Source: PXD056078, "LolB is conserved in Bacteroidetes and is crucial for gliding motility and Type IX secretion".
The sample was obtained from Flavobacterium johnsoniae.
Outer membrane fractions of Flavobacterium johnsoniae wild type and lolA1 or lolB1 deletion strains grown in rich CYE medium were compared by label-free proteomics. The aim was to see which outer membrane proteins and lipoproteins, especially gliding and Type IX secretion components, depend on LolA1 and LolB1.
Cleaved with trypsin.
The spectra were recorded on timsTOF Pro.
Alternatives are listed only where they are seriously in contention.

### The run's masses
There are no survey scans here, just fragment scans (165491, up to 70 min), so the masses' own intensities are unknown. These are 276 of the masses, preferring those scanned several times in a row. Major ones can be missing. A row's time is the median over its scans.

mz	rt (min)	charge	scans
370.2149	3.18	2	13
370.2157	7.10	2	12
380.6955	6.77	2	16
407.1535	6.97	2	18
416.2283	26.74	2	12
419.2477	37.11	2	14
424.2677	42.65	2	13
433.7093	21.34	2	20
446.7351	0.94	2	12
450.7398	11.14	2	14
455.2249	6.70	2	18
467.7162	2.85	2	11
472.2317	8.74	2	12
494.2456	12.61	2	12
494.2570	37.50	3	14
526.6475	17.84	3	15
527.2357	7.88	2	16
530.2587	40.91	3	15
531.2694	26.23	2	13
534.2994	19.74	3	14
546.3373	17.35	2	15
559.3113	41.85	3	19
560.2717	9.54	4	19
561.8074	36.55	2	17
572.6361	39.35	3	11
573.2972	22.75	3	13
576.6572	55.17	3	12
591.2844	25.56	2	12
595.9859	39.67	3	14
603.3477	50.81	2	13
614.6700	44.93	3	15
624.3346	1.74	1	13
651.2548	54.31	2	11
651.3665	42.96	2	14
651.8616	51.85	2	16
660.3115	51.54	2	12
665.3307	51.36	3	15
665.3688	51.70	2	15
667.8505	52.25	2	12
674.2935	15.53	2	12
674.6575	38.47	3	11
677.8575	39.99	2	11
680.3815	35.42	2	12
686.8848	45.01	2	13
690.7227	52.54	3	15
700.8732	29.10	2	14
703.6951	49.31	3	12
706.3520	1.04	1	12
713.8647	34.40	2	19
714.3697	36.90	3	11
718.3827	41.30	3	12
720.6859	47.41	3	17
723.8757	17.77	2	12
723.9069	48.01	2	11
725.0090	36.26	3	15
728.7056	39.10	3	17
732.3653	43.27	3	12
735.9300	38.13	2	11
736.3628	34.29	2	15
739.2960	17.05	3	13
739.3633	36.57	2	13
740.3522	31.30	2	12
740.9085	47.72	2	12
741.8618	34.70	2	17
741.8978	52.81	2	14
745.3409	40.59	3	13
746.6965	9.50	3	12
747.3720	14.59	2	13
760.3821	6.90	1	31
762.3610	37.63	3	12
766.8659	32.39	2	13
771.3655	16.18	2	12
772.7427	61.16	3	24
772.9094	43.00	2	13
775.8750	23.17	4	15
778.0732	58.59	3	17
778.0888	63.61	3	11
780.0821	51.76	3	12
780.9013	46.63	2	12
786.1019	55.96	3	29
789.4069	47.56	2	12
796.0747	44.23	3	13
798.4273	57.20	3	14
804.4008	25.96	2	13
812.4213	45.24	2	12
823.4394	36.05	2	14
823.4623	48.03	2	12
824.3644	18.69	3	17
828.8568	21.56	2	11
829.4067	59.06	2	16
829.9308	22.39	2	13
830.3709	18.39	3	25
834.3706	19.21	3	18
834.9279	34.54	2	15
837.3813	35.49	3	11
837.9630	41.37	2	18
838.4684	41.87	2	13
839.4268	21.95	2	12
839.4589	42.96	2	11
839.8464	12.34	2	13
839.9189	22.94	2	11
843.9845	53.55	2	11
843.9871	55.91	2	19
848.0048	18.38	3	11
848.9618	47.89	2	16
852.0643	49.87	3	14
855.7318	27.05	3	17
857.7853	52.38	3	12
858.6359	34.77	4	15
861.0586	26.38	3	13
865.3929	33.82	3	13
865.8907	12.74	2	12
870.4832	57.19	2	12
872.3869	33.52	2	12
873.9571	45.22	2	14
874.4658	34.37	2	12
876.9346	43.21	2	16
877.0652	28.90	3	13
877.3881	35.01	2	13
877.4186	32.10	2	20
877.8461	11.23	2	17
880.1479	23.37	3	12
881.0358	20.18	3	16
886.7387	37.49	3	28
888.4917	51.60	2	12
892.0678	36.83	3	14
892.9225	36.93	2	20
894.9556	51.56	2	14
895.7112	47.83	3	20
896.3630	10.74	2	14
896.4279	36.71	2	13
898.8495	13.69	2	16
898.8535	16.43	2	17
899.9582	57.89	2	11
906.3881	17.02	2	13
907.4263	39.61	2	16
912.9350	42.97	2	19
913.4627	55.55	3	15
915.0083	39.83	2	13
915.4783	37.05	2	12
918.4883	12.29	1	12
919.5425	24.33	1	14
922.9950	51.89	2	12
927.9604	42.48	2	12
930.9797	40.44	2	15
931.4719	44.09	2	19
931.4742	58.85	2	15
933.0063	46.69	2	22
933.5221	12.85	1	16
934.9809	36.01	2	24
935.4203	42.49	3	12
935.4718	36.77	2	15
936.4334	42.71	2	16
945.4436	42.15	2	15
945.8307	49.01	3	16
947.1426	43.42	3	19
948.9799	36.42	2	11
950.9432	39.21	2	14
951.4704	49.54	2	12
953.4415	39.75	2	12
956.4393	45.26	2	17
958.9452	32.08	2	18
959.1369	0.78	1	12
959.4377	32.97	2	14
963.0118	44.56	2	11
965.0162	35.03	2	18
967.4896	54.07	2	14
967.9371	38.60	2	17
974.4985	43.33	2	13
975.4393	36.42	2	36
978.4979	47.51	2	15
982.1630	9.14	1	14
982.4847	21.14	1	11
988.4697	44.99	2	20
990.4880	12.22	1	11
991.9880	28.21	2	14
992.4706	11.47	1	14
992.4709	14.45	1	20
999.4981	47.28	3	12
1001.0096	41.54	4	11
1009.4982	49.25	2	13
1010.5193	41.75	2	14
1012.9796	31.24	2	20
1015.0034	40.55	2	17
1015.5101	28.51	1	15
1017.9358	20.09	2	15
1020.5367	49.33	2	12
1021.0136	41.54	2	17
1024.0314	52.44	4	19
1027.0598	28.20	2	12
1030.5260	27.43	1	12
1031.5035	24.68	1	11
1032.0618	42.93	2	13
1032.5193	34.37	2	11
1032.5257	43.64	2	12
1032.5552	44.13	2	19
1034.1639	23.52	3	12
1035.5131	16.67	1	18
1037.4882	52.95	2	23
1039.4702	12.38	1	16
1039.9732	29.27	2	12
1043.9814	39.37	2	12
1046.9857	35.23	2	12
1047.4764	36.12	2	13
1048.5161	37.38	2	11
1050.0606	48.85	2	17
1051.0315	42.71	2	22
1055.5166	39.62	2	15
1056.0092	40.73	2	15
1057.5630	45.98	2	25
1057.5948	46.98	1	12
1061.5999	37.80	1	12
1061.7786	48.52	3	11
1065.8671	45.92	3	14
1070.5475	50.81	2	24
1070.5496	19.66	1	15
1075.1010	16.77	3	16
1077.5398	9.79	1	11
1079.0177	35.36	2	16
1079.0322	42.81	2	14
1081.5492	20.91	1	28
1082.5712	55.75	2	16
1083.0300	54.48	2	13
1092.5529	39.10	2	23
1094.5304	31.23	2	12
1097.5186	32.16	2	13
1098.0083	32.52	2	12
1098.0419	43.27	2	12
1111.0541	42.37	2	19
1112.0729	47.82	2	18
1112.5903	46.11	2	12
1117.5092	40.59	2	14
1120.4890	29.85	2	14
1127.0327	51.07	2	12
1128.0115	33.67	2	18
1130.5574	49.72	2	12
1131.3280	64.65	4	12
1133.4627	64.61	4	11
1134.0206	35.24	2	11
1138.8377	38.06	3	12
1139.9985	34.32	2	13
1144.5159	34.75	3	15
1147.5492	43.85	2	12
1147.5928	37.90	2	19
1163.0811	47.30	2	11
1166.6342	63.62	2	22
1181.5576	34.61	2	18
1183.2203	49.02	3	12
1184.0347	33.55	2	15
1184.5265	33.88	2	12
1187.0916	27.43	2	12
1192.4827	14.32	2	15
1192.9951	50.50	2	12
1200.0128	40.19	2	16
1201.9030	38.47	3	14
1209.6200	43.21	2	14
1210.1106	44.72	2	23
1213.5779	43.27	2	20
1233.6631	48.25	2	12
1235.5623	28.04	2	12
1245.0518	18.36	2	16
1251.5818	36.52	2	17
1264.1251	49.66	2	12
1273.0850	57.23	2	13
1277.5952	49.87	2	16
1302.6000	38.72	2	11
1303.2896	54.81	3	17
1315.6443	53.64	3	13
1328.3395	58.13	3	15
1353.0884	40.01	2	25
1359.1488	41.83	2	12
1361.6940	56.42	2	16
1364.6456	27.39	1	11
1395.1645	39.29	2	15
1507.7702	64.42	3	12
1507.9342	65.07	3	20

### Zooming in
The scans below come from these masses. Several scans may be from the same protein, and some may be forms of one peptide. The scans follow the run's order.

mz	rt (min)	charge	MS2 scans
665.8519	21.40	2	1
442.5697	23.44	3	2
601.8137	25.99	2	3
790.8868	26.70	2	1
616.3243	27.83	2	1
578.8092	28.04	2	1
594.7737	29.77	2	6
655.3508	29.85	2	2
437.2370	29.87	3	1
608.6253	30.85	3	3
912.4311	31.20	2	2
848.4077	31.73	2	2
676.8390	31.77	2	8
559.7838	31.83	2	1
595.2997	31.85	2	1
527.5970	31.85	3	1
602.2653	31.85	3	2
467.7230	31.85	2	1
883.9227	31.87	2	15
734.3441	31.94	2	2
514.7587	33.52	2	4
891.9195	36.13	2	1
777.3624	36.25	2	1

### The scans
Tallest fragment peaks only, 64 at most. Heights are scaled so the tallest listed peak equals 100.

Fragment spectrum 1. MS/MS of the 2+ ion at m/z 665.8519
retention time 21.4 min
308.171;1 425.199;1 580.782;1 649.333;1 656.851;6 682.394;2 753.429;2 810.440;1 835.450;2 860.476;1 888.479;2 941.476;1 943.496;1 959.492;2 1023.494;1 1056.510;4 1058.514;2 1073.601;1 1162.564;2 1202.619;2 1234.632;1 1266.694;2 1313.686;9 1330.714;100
Fragment matches:
ion	m/z
y6	649.333
b6	682.394
b7 +A	753.429
b8 +G	810.440
b9 +M	941.476
b10 +D	1056.510
prec-H2O 2+	656.851
prec	1330.714
Proposed sequence: RDLSPLAGMDKK - fairly confident

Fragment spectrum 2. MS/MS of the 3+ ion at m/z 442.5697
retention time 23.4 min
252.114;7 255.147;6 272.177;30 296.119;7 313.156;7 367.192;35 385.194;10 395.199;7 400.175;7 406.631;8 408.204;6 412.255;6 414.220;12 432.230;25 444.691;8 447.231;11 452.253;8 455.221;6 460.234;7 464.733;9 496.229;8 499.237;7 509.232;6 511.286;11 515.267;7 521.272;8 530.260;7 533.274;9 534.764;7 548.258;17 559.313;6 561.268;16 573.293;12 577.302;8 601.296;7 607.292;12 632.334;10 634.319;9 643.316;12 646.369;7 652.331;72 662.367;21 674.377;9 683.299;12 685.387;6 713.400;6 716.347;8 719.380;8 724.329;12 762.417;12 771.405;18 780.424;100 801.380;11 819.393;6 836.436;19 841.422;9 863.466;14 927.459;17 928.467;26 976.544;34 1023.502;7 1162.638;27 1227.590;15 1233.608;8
Fragment matches:
ion	m/z
y3 +YGK	367.192
y6 +GEV	652.331
y7 +K	780.424
y8 +M(ox)	927.459
b5	674.377
y5-H2O	577.302
y6-H2O	634.319
y7-H2O	762.417
y8-CH4SO	863.466
y8-H2O 2+	455.221
y9-CH4SO	976.544
y9-NH3	1023.502
a5	646.369
Proposed sequence: VWIM(ox)KGEVYGK - fairly confident

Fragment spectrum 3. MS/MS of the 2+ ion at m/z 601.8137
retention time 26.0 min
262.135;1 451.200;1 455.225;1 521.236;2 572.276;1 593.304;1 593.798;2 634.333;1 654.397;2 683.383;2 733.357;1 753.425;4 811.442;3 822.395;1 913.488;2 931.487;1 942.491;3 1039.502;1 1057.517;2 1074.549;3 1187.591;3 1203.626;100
Fragment matches:
ion	m/z
y2 +DK	262.135
y5 +AGM	521.236
y6 +L	634.333
y9 +LSP	931.487
b7	753.425
y9-H2O	913.488
b4-NH3	455.225
b10-NH3	1039.502
prec-NH3 2+	593.304
Proposed sequence: RDLSPLAGMDK - fairly confident

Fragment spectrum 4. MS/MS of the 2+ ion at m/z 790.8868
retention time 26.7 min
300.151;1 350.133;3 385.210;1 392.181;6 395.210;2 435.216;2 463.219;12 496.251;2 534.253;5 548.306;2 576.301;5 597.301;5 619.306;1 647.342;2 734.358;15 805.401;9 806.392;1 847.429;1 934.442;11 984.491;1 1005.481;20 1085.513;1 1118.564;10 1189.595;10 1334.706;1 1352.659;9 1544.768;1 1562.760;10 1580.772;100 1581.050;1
Fragment matches:
ion	m/z
y3 +YGR	395.210
y4 +T	496.251
y5 +T	597.301
y6 +H	734.358
y7 +A	805.401
y8 +E	934.442
y9 +A	1005.481
y10 +L	1118.564
y11 +A	1189.595
y12 +Y	1352.659
b3 +IDY	392.181
b4 +A	463.219
b5 +L	576.301
b6 +A	647.342
b8 +EA	847.429
b9 +H	984.491
b10 +T	1085.513
b10-H2O 2+	534.253
a5	548.306
prec	1580.772
internal DYA	350.133
internal ALAE	385.210
Proposed sequence: IDYALAEAHTTYGR - confident

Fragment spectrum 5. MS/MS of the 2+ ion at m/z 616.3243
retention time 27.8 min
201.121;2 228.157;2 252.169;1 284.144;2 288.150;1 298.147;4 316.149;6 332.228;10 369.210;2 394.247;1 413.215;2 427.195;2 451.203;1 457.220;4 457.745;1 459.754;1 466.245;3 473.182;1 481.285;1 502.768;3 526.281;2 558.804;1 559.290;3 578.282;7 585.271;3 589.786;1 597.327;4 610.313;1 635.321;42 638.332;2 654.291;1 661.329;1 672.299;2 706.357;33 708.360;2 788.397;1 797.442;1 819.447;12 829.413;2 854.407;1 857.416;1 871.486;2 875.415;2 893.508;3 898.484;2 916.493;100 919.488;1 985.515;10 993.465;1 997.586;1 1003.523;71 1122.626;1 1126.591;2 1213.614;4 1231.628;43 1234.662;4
Fragment matches:
ion	m/z
y2 +K(cam)K	332.228
y5 +GMD	635.321
y6 +A	706.357
y7 +L	819.447
y8 +P	916.493
y9 +S	1003.523
y10 2+ +L	558.804
b3 +DLS	316.149
b5 +PL	526.281
b6 +A	597.327
y8-H2O	898.484
y9-H2O	985.515
a2	201.121
a3	288.150
prec	1231.628
internal PLAGMD	585.271
Proposed sequence: DLSPLAGMDK(cam)K - leaning; else DLSPLAGMDKK(cam) - doubtful

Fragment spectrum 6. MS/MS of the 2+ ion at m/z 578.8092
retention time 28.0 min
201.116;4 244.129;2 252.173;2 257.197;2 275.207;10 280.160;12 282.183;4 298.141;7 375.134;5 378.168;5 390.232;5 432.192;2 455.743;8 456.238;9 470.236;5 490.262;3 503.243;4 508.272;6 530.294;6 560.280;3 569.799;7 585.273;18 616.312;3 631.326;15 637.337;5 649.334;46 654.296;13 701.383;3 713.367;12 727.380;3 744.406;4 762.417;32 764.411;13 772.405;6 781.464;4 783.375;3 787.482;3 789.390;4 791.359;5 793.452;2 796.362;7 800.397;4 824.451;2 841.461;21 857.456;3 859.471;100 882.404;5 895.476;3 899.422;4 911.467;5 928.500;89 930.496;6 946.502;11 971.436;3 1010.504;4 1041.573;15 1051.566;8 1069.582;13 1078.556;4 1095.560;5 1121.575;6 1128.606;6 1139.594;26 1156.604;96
Fragment matches: no assignments
Proposed sequence: no confident match

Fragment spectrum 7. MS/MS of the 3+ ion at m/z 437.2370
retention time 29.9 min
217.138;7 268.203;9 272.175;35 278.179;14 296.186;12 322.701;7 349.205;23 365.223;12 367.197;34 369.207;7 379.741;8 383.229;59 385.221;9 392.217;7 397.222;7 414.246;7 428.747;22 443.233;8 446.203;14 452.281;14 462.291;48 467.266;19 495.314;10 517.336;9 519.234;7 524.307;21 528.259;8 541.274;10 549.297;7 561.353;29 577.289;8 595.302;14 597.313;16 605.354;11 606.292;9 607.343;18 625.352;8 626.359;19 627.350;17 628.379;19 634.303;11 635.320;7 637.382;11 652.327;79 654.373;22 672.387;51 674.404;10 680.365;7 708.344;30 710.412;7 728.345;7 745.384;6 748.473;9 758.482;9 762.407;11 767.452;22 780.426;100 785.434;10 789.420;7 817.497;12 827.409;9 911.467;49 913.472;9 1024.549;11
Compared with scan 2, this peptide measures about 16.00 Da lighter. Shared peaks include scan 2's y3, y6 and y7. Shifted by that mass: that scan's y8 to 911.467.
Fragment matches:
ion	m/z
y3 +YGK	367.197
y5 +EV	595.302
y6 +G	652.327
y7 +K	780.426
y8 +M	911.467
y9 +I	1024.549
y5-H2O	577.289
y7-H2O	762.407
y10-NH3 2+	597.313
b7-NH3	827.409
internal MKGE	446.203
Proposed sequence: VWIMKGEVYGK - confident

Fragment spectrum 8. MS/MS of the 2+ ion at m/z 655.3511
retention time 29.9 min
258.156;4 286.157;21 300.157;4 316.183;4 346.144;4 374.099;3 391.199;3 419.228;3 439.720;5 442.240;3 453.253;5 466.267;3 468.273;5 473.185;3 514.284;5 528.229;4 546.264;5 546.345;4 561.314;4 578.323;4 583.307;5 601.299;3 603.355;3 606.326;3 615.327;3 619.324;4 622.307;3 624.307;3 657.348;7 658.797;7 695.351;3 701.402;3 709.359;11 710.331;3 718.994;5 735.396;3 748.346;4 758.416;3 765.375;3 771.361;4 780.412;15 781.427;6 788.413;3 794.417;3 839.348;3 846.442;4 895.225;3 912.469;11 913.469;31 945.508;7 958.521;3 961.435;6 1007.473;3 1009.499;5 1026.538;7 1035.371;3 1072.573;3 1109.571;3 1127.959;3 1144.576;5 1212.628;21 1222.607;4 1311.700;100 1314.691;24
Fragment matches:
ion	m/z
y4	466.267
y7 +KGE	780.412
b2 +VW	286.157
a2	258.156
Proposed sequence: VWIMKGEVYGK - fairly confident

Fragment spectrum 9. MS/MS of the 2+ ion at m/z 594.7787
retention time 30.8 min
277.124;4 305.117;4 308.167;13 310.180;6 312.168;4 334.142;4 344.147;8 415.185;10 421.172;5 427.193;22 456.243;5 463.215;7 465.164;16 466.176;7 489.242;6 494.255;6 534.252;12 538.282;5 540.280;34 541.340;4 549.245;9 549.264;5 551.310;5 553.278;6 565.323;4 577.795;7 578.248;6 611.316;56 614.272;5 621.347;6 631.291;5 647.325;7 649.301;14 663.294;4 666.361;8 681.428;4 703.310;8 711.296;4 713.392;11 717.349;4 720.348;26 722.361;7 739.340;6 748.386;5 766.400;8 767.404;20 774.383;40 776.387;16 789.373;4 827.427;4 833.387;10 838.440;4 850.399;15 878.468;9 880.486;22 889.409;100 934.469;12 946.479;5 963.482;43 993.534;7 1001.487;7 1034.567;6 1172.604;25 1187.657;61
Fragment matches:
ion	m/z
y4	427.193
y5 +L	540.280
y6 +A	611.316
y7 +Y	774.383
y8 +D	889.409
b4	415.185
b5 +Y	578.248
internal DID	344.147
Proposed sequence: ADIDYALAEAH - confident

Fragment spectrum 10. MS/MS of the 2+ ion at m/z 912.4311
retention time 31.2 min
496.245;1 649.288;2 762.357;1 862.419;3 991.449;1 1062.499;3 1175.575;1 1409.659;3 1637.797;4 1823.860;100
Fragment matches:
ion	m/z
y4	496.245
y7 +AH(cam)T	862.419
y8 +E	991.449
y9 +A	1062.499
y10 +L	1175.575
y12 +YA	1409.659
y14 +ID	1637.797
b6	649.288
b7 +L	762.357
Proposed sequence: ADIDYALAEAH(cam)TTYGR - doubtful

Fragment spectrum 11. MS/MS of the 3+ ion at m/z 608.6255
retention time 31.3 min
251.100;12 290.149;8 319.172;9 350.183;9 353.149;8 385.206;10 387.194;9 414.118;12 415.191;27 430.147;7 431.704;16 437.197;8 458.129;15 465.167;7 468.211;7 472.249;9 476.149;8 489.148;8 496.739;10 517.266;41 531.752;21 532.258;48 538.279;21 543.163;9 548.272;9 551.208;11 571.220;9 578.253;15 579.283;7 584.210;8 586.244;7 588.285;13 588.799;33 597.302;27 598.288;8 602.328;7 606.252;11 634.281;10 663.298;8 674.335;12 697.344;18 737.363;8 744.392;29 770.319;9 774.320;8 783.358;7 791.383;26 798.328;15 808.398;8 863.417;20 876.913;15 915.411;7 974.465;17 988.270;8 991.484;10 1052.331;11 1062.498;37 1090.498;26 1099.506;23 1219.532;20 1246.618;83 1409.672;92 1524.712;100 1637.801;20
Relative to scan 9, the neutral mass is about 635.31 Da heavier. The peaks in common include scan 9's b5. Moved by the same mass: scan 9's y4 to 1062.498 (y9 here), y6 to 1246.618 (y11 here), y7 to 1409.672 (y12 here), y8 to 1524.712 (y13 here).
Fragment matches:
ion	m/z
y5	597.302
y6 +H(cam)	791.383
y7 2+ +A	431.704
y9 +AE	1062.498
y9 2+	531.752
y10 2+ +L	588.285
y11 +A	1246.618
y12 +Y	1409.672
y13 +D	1524.712
y14 +I	1637.801
y15 2+ +D	876.913
b5	578.253
y5-H2O	579.283
y5-H2O 2+	290.149
y6-H2O 2+	387.194
internal ALAE	385.206
Proposed sequence: ADIDYALAEAH(cam)TTYGR - leaning

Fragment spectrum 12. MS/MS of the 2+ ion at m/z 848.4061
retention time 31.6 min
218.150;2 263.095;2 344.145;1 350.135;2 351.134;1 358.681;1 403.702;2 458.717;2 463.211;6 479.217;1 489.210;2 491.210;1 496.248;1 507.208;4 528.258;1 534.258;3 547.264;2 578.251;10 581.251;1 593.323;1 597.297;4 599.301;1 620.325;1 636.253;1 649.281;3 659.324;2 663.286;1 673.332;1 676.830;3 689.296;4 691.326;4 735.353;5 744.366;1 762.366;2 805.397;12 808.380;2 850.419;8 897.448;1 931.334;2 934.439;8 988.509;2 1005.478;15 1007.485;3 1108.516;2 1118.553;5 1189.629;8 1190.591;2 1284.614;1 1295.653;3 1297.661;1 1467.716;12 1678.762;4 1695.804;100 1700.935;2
Relative to scan 4, the neutral mass is about 115.04 Da heavier. Shared peaks include that scan's y4, y5, y7, y8, y9 and y10. Shifted by that mass: scan 4's b3 to 507.208 (b4 here), b4 to 578.251 (b5 here), b5 to 691.326 (b6 here), b6 to 762.366 (b7 here).
Fragment matches:
ion	m/z
y4	496.248
y5 +T	597.297
y7 +AH	805.397
y8 +E	934.439
y9 +A	1005.478
y10 +L	1118.553
y12 2+ +YA	676.830
b3 +DID	344.145
b4 +Y	507.208
b5 +A	578.251
b6 +L	691.326
b7 +A	762.366
y4-NH3	479.217
y8-H2O 2+	458.717
b6-H2O	673.332
b7-H2O	744.366
prec	1695.804
internal DYA	350.135
Proposed sequence: DIDYALAEAHTTYGR - confident

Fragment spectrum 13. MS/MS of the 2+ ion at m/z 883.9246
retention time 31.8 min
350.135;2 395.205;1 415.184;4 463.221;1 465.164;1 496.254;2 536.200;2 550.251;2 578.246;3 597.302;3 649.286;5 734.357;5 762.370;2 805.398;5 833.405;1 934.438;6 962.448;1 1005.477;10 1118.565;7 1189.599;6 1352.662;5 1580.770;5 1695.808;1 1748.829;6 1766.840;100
Against scan 12, the neutral mass is about 71.04 Da heavier. Recurring here: that scan's y4, y5, y7, y8, y9 and y10. Moved by the same mass: that scan's b3 to 415.184 (b4 here), b4 to 578.246 (b5 here), b5 to 649.286 (b6 here), b6 to 762.370 (b7 here), b7 to 833.405 (b8 here).
Fragment matches:
ion	m/z
y3 +YGR	395.205
y4 +T	496.254
y5 +T	597.302
y6 +H	734.357
y7 +A	805.398
y8 +E	934.438
y9 +A	1005.477
y10 +L	1118.565
y11 +A	1189.599
y12 +Y	1352.662
y14 +ID	1580.770
y15 +D	1695.808
b4	415.184
b5 +Y	578.246
b6 +A	649.286
b7 +L	762.370
b8 +A	833.405
b9 +E	962.448
a5	550.251
prec	1766.840
internal DYA	350.135
internal IDYA	463.221
Proposed sequence: ADIDYALAEAHTTYGR - confident

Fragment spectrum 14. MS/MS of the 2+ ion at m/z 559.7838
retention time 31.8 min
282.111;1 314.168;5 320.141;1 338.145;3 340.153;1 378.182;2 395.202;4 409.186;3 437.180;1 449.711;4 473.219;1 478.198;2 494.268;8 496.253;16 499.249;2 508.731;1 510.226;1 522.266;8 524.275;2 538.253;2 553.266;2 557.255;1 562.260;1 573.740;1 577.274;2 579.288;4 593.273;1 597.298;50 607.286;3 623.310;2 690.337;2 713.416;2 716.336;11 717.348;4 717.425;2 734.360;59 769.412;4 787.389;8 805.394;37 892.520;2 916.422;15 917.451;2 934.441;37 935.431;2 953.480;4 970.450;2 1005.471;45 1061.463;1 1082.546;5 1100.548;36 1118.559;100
Relative to scan 4, the neutral mass is about 462.21 Da lighter. Shared peaks include scan 4's y3, y4, y5, y6, y7, y8 and y9. Moved by the same mass: that scan's b10 to 623.310 (b6 here).
Fragment matches:
ion	m/z
y3 +YGR	395.202
y4 +T	496.253
y5 +T	597.298
y6 +H	734.360
y7 +A	805.394
y8 +E	934.441
y9 +A	1005.471
b3 +LAE	314.168
b5 +AH	522.266
b6 +T	623.310
y3-NH3	378.182
y5-H2O	579.288
y6-H2O	716.336
y7-H2O	787.389
y8-H2O	916.422
a5	494.268
prec	1118.559
internal EAH	338.145
Proposed sequence: LAEAHTTYGR - confident

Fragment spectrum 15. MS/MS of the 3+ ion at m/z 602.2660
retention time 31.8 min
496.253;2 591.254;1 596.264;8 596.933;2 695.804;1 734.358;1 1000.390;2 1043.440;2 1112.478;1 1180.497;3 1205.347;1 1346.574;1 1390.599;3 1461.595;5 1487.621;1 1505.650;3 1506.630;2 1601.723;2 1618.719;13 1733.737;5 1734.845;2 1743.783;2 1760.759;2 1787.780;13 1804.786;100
Against scan 13, this peptide measures about 37.94 Da heavier. Recurring here: that scan's y4 and y6. Shifted by that mass: that scan's b9 to 1000.390, y9 to 1043.440, y12 to 1390.599, y14 to 1618.719, y15 to 1733.737.
Fragment matches:
ion	m/z
y4	496.253
y6 +HT	734.358
y9 +AE(ca)A	1043.440
y12 +YAL	1390.599
y12 2+	695.804
y13 +D	1505.650
y14 +I	1618.719
y15 +D	1733.737
b9	1000.390
y13-H2O	1487.621
prec-H2O 3+	596.264
prec	1804.786
Proposed sequence: ADIDYALAEAHTTYGR with a calcium ion in place of two protons (+37.947 Da) (unlocalised) - fairly confident

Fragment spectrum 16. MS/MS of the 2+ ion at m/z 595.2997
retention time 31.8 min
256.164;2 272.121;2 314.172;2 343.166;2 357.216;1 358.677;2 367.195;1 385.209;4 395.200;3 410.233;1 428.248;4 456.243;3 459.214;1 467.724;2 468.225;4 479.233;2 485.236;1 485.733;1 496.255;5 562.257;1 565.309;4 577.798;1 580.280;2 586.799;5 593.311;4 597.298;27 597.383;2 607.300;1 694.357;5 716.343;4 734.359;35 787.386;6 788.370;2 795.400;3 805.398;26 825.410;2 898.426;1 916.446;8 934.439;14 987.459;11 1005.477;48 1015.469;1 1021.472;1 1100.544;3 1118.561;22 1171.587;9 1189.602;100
Compared with scan 14, the neutral mass is about 71.03 Da heavier. Recurring here: that scan's y3, y4, y5, y6, y7, y8 and y9. Moved by the same mass: that scan's b3 to 385.209 (b4 here), b5 to 593.311 (b6 here), b6 to 694.357 (b7 here).
Fragment matches:
ion	m/z
y3 +YGR	395.200
y4 +T	496.255
y5 +T	597.298
y6 +H	734.359
y7 +A	805.398
y8 +E	934.439
y8 2+	467.724
y9 +A	1005.477
y10 +L	1118.561
b3 +ALA	256.164
b4 +E	385.209
b5 +A	456.243
b6 +H	593.311
b7 +T	694.357
b8 +T	795.400
b10 +YG	1015.469
y4-NH3	479.233
y5-NH3	580.280
y6-H2O	716.343
y6-H2O 2+	358.677
y7-H2O	787.386
y7-NH3	788.370
y8-NH3 2+	459.214
y9-H2O	987.459
y10-H2O	1100.544
b4-H2O	367.195
a4	357.216
a5	428.248
a6	565.309
prec-NH3 2+	586.799
prec	1189.602
internal LAE	314.172
Proposed sequence: ALAEAHTTYGR - confident

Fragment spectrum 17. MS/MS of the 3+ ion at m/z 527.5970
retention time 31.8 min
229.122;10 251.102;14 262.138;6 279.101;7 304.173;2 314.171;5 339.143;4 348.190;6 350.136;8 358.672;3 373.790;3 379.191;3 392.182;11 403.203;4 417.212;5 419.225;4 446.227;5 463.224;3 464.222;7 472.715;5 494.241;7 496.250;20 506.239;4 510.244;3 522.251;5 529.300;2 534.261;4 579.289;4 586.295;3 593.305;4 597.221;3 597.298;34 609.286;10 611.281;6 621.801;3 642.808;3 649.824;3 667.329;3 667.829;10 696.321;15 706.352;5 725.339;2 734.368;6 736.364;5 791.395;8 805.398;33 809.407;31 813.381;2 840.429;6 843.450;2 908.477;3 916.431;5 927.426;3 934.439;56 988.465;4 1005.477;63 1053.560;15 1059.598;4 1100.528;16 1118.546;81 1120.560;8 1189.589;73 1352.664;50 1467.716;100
The same neutral mass as scan 4, in a different charge state, but 5 min later. The peaks in common include that scan's y5, y6, y7, y8, y9, y10, y11 and y12.
Fragment matches:
ion	m/z
y4	496.250
y5 +T	597.298
y6 +H	734.368
y7 +A	805.398
y7 2+	403.203
y8 +E	934.439
y9 +A	1005.477
y10 +L	1118.546
y11 +A	1189.589
y12 +Y	1352.664
b2 +ID	229.122
b3 +Y	392.182
b4 +A	463.224
y5-H2O	579.289
y6-H2O 2+	358.672
y8-H2O	916.431
y9-NH3	988.465
y9-H2O 2+	494.241
y10-H2O	1100.528
y11-H2O 2+	586.295
y12-H2O 2+	667.829
y13-H2O 2+	725.339
b10-H2O 2+	534.261
internal LAE	314.171
internal YAL	348.190
internal DYA	350.136
Proposed sequence: IDYALAEAHTTYGR - confident

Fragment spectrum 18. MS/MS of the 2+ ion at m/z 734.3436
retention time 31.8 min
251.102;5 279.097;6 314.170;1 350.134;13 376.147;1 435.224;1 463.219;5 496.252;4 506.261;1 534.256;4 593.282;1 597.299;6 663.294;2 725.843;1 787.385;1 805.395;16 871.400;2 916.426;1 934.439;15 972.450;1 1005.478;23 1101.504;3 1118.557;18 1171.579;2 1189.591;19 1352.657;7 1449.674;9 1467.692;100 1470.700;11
Against scan 4, the neutral mass is about 113.09 Da lighter. Shared peaks include that scan's y4, y5, y7, y8, y9, y10, y11 and y12. Shifted by that mass: that scan's b3 to 279.097 (b2 here), b4 to 350.134 (b3 here), b5 to 463.219 (b4 here), b6 to 534.256 (b5 here), b9 to 871.400 (b8 here).
Fragment matches:
ion	m/z
y4	496.252
y5 +T	597.299
y7 +AH	805.395
y8 +E	934.439
y9 +A	1005.478
y10 +L	1118.557
y11 +A	1189.591
y12 +Y	1352.657
b2 +DY	279.097
b3 +A	350.134
b4 +L	463.219
b5 +A	534.256
b6 +E	663.294
b8 +AH	871.400
b9 +T	972.450
y7-H2O	787.385
y8-H2O	916.426
y11-H2O	1171.579
a2	251.102
a4	435.224
a5	506.261
prec	1467.692
internal LAE	314.170
Proposed sequence: DYALAEAHTTYGR - confident

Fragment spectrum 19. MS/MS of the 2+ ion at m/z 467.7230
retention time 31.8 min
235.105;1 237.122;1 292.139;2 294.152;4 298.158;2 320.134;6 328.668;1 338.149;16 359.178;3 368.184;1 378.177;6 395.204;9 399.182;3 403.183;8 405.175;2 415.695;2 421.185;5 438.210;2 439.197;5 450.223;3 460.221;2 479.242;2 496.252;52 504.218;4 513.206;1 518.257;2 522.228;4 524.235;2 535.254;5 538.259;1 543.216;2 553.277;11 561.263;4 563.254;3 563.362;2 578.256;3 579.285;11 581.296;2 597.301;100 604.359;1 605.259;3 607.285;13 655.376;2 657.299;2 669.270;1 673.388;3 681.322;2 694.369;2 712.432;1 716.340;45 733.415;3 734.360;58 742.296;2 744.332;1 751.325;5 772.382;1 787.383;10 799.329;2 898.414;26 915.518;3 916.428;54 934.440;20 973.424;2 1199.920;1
Against scan 14, this peptide measures about 184.12 Da lighter. The peaks in common include that scan's y3, y4, y5 and y6. Shifted by that mass: scan 14's b5 to 338.149 (b3 here), b6 to 439.197 (b4 here).
Fragment matches:
ion	m/z
y3 +YGR	395.204
y4 +T	496.252
y5 +T	597.301
y6 +H	734.360
b3 +EAH	338.149
b4 +T	439.197
y3-NH3	378.177
y5-H2O	579.285
y6-H2O	716.340
y7-H2O	787.383
b3-H2O	320.134
b4-H2O	421.185
b5-H2O	522.228
prec	934.440
Proposed sequence: EAHTTYGR - confident

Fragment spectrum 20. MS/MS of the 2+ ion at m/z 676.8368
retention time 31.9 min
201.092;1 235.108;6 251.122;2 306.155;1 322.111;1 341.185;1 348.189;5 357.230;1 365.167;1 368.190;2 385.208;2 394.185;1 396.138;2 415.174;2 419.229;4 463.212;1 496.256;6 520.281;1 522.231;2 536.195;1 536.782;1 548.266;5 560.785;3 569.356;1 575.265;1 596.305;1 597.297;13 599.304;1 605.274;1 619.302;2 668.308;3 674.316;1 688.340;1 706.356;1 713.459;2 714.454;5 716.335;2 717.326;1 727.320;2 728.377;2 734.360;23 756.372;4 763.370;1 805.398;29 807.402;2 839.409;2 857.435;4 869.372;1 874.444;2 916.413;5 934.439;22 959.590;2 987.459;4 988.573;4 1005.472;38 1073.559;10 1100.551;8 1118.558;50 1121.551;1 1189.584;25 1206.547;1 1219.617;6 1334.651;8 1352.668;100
Relative to scan 18, the neutral mass is about 115.01 Da lighter. The peaks in common include scan 18's y4, y5, y7, y8, y9, y10 and y11. Moved by the same mass: that scan's b8 to 756.372 (b7 here).
Fragment matches:
ion	m/z
y4	496.256
y5 +T	597.297
y6 +H	734.360
y7 +A	805.398
y8 +E	934.439
y9 +A	1005.472
y10 +L	1118.558
y11 +A	1189.584
b2 +YA	235.108
b3 +L	348.189
b4 +A	419.229
b5 +E	548.266
b6 +A	619.302
b7 +H	756.372
y6-H2O	716.335
y6-NH3	717.326
y8-H2O	916.413
y9-H2O	987.459
y10-H2O	1100.551
b8-H2O	839.409
a7	728.377
prec-NH3 2+	668.308
prec	1352.668
internal ALAE	385.208
Proposed sequence: YALAEAHTTYGR - confident

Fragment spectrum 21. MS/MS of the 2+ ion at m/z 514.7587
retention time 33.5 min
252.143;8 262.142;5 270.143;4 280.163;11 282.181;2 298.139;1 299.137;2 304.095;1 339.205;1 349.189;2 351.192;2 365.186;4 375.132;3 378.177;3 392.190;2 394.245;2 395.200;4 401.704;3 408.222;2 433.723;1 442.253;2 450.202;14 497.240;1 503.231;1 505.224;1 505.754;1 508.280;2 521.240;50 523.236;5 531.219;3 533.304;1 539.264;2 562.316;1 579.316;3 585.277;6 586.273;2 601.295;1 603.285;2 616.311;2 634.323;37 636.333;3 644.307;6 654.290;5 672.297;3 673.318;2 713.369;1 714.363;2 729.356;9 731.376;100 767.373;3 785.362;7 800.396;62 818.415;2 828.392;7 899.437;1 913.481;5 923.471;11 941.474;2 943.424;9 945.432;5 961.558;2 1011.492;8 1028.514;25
Relative to scan 3, this peptide measures about 174.11 Da lighter. Recurring here: scan 3's y2, y5 and y6. Shifted by that mass: scan 3's b7 to 579.316 (b6 here).
Fragment matches:
ion	m/z
y2 +DK	262.142
y4 +GM	450.202
y5 +A	521.240
y6 +L	634.323
y7 +P	731.376
y8 +S(-h2o)	800.396
y9 +L	913.481
b3 +DLS(-h2o)	298.139
b4 +P	395.200
b5 +L	508.280
b6 +A	579.316
b7 +G	636.333
b8 +M	767.373
y5-H2O	503.231
y6-H2O	616.311
y7-H2O	713.369
y7-NH3	714.363
y8-NH3 2+	392.190
a3	270.143
prec-H2O 2+	505.754
prec	1028.514
internal PLA	282.181
internal GMD	304.095
internal PLAG	339.205
internal AGMD	375.132
Proposed sequence: DLS(-h2o)PLAGMDK - fairly confident

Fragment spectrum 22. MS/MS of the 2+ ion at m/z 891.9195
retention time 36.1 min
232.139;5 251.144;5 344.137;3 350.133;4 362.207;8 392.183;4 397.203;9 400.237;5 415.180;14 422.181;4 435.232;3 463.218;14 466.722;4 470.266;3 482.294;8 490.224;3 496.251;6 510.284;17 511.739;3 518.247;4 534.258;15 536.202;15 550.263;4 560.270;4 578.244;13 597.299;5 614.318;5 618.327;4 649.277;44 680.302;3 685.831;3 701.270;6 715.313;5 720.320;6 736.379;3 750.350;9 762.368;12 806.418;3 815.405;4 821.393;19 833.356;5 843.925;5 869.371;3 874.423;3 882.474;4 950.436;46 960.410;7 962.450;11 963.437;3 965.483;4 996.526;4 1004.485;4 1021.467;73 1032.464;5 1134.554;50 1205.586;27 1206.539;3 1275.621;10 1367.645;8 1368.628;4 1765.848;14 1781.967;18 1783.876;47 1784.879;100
Relative to scan 13, this peptide measures about 15.99 Da heavier. The peaks in common include scan 13's b4, b5, b6, b7, b9, y4 and y5. Shifted by that mass: scan 13's y6 to 750.350, y7 to 821.393, y8 to 950.436, y9 to 1021.467, y10 to 1134.554.
Fragment matches:
ion	m/z
y2 +GR	232.139
y4 +TY	496.251
y5 +T	597.299
y6 +H(ox)	750.350
y7 +A	821.393
y8 +E	950.436
y9 +A	1021.467
y10 +L	1134.554
y11 +A	1205.586
y12 +Y	1368.628
b4	415.180
b5 +Y	578.244
b6 +A	649.277
b7 +L	762.368
b9 +AE	962.450
y8-H2O 2+	466.722
b8-H2O	815.405
internal DYA	350.133
internal IDY	392.183
internal IDYA	463.218
Proposed sequence: ADIDYALAEAH(ox)TTYGR - fairly confident

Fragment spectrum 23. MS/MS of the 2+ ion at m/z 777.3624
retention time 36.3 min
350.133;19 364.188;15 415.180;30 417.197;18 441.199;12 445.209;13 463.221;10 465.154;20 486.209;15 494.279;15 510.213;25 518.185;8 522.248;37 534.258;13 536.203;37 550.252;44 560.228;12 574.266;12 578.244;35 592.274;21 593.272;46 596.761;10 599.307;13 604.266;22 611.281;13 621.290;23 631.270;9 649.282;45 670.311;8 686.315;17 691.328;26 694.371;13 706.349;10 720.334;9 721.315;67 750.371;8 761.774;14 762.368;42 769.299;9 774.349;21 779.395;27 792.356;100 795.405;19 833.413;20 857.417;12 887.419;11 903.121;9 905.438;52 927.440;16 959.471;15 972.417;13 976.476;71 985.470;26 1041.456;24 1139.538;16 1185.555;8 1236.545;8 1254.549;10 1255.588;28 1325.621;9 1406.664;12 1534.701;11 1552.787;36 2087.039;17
Against scan 13, the neutral mass is about 213.12 Da lighter. The peaks in common include that scan's b4, b5, b6, b7 and b8. Moved by the same mass: that scan's y7 to 592.274 (y5 here), y8 to 721.315 (y6 here), y9 to 792.356 (y7 here), y10 to 905.438 (y8 here), y11 to 976.476 (y9 here).
Fragment matches:
ion	m/z
y5	592.274
y6 +E	721.315
y7 +A	792.356
y8 +L	905.438
y9 +A	976.476
y10 +Y	1139.538
y11 +D	1254.549
b4	415.180
b5 +Y	578.244
b6 +A	649.282
b7 +L	762.368
b8 +A	833.413
y5-H2O	574.266
y7-H2O	774.349
y8-H2O	887.419
y11-H2O	1236.545
b5-H2O	560.228
b6-H2O	631.270
a5	550.252
a6	621.290
internal DYA	350.133
internal IDYA	463.221
Proposed sequence: ADIDYALAEAHTTY - confident

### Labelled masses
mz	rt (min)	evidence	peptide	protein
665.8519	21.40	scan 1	RDLSPLAGMDKK	rpsC
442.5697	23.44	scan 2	VWIM(ox)KGEVYGK	rpsC
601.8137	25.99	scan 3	RDLSPLAGMDK	rpsC
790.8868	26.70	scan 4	IDYALAEAHTTYGR	rpsC
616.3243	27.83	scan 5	DLSPLAGMDK(cam)K (uncertain)	rpsC, if the peptide is right
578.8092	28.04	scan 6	unknown	-
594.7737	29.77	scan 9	ADIDYALAEAH	rpsC
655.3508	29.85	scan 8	VWIMKGEVYGK	rpsC
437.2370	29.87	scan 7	VWIMKGEVYGK	rpsC
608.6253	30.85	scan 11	ADIDYALAEAH(cam)TTYGR (uncertain)	rpsC, if the peptide is right
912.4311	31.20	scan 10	ADIDYALAEAH(cam)TTYGR (only a guess)	rpsC, if the peptide is right
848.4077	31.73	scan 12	DIDYALAEAHTTYGR	rpsC
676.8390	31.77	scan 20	YALAEAHTTYGR	rpsC
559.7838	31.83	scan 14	LAEAHTTYGR	rpsC
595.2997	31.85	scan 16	ALAEAHTTYGR	rpsC
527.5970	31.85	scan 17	IDYALAEAHTTYGR	rpsC
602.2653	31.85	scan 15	ADIDYALAEAHTTYGR with a calcium ion in place of two protons (+37.947 Da); the site is not settled	rpsC
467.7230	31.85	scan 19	EAHTTYGR	rpsC
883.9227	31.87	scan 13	ADIDYALAEAHTTYGR	rpsC
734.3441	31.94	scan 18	DYALAEAHTTYGR	rpsC
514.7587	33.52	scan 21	DLS(-h2o)PLAGMDK	rpsC
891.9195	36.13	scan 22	ADIDYALAEAH(ox)TTYGR	rpsC
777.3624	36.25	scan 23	ADIDYALAEAHTTY	rpsC

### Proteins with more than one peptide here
- Scans 1, 2, 3, 4, 7, 8, 9, 12, 13, 14, 15, 16, 17, 18, 19, 20, 21, 22 and 23: 14 peptides of Small ribosomal subunit protein uS3 (rpsC, A5FMZ4). These scans cover residues 179-194 and 199-221 of its 252 residues. Scans 5, 10 and 11 may belong here too.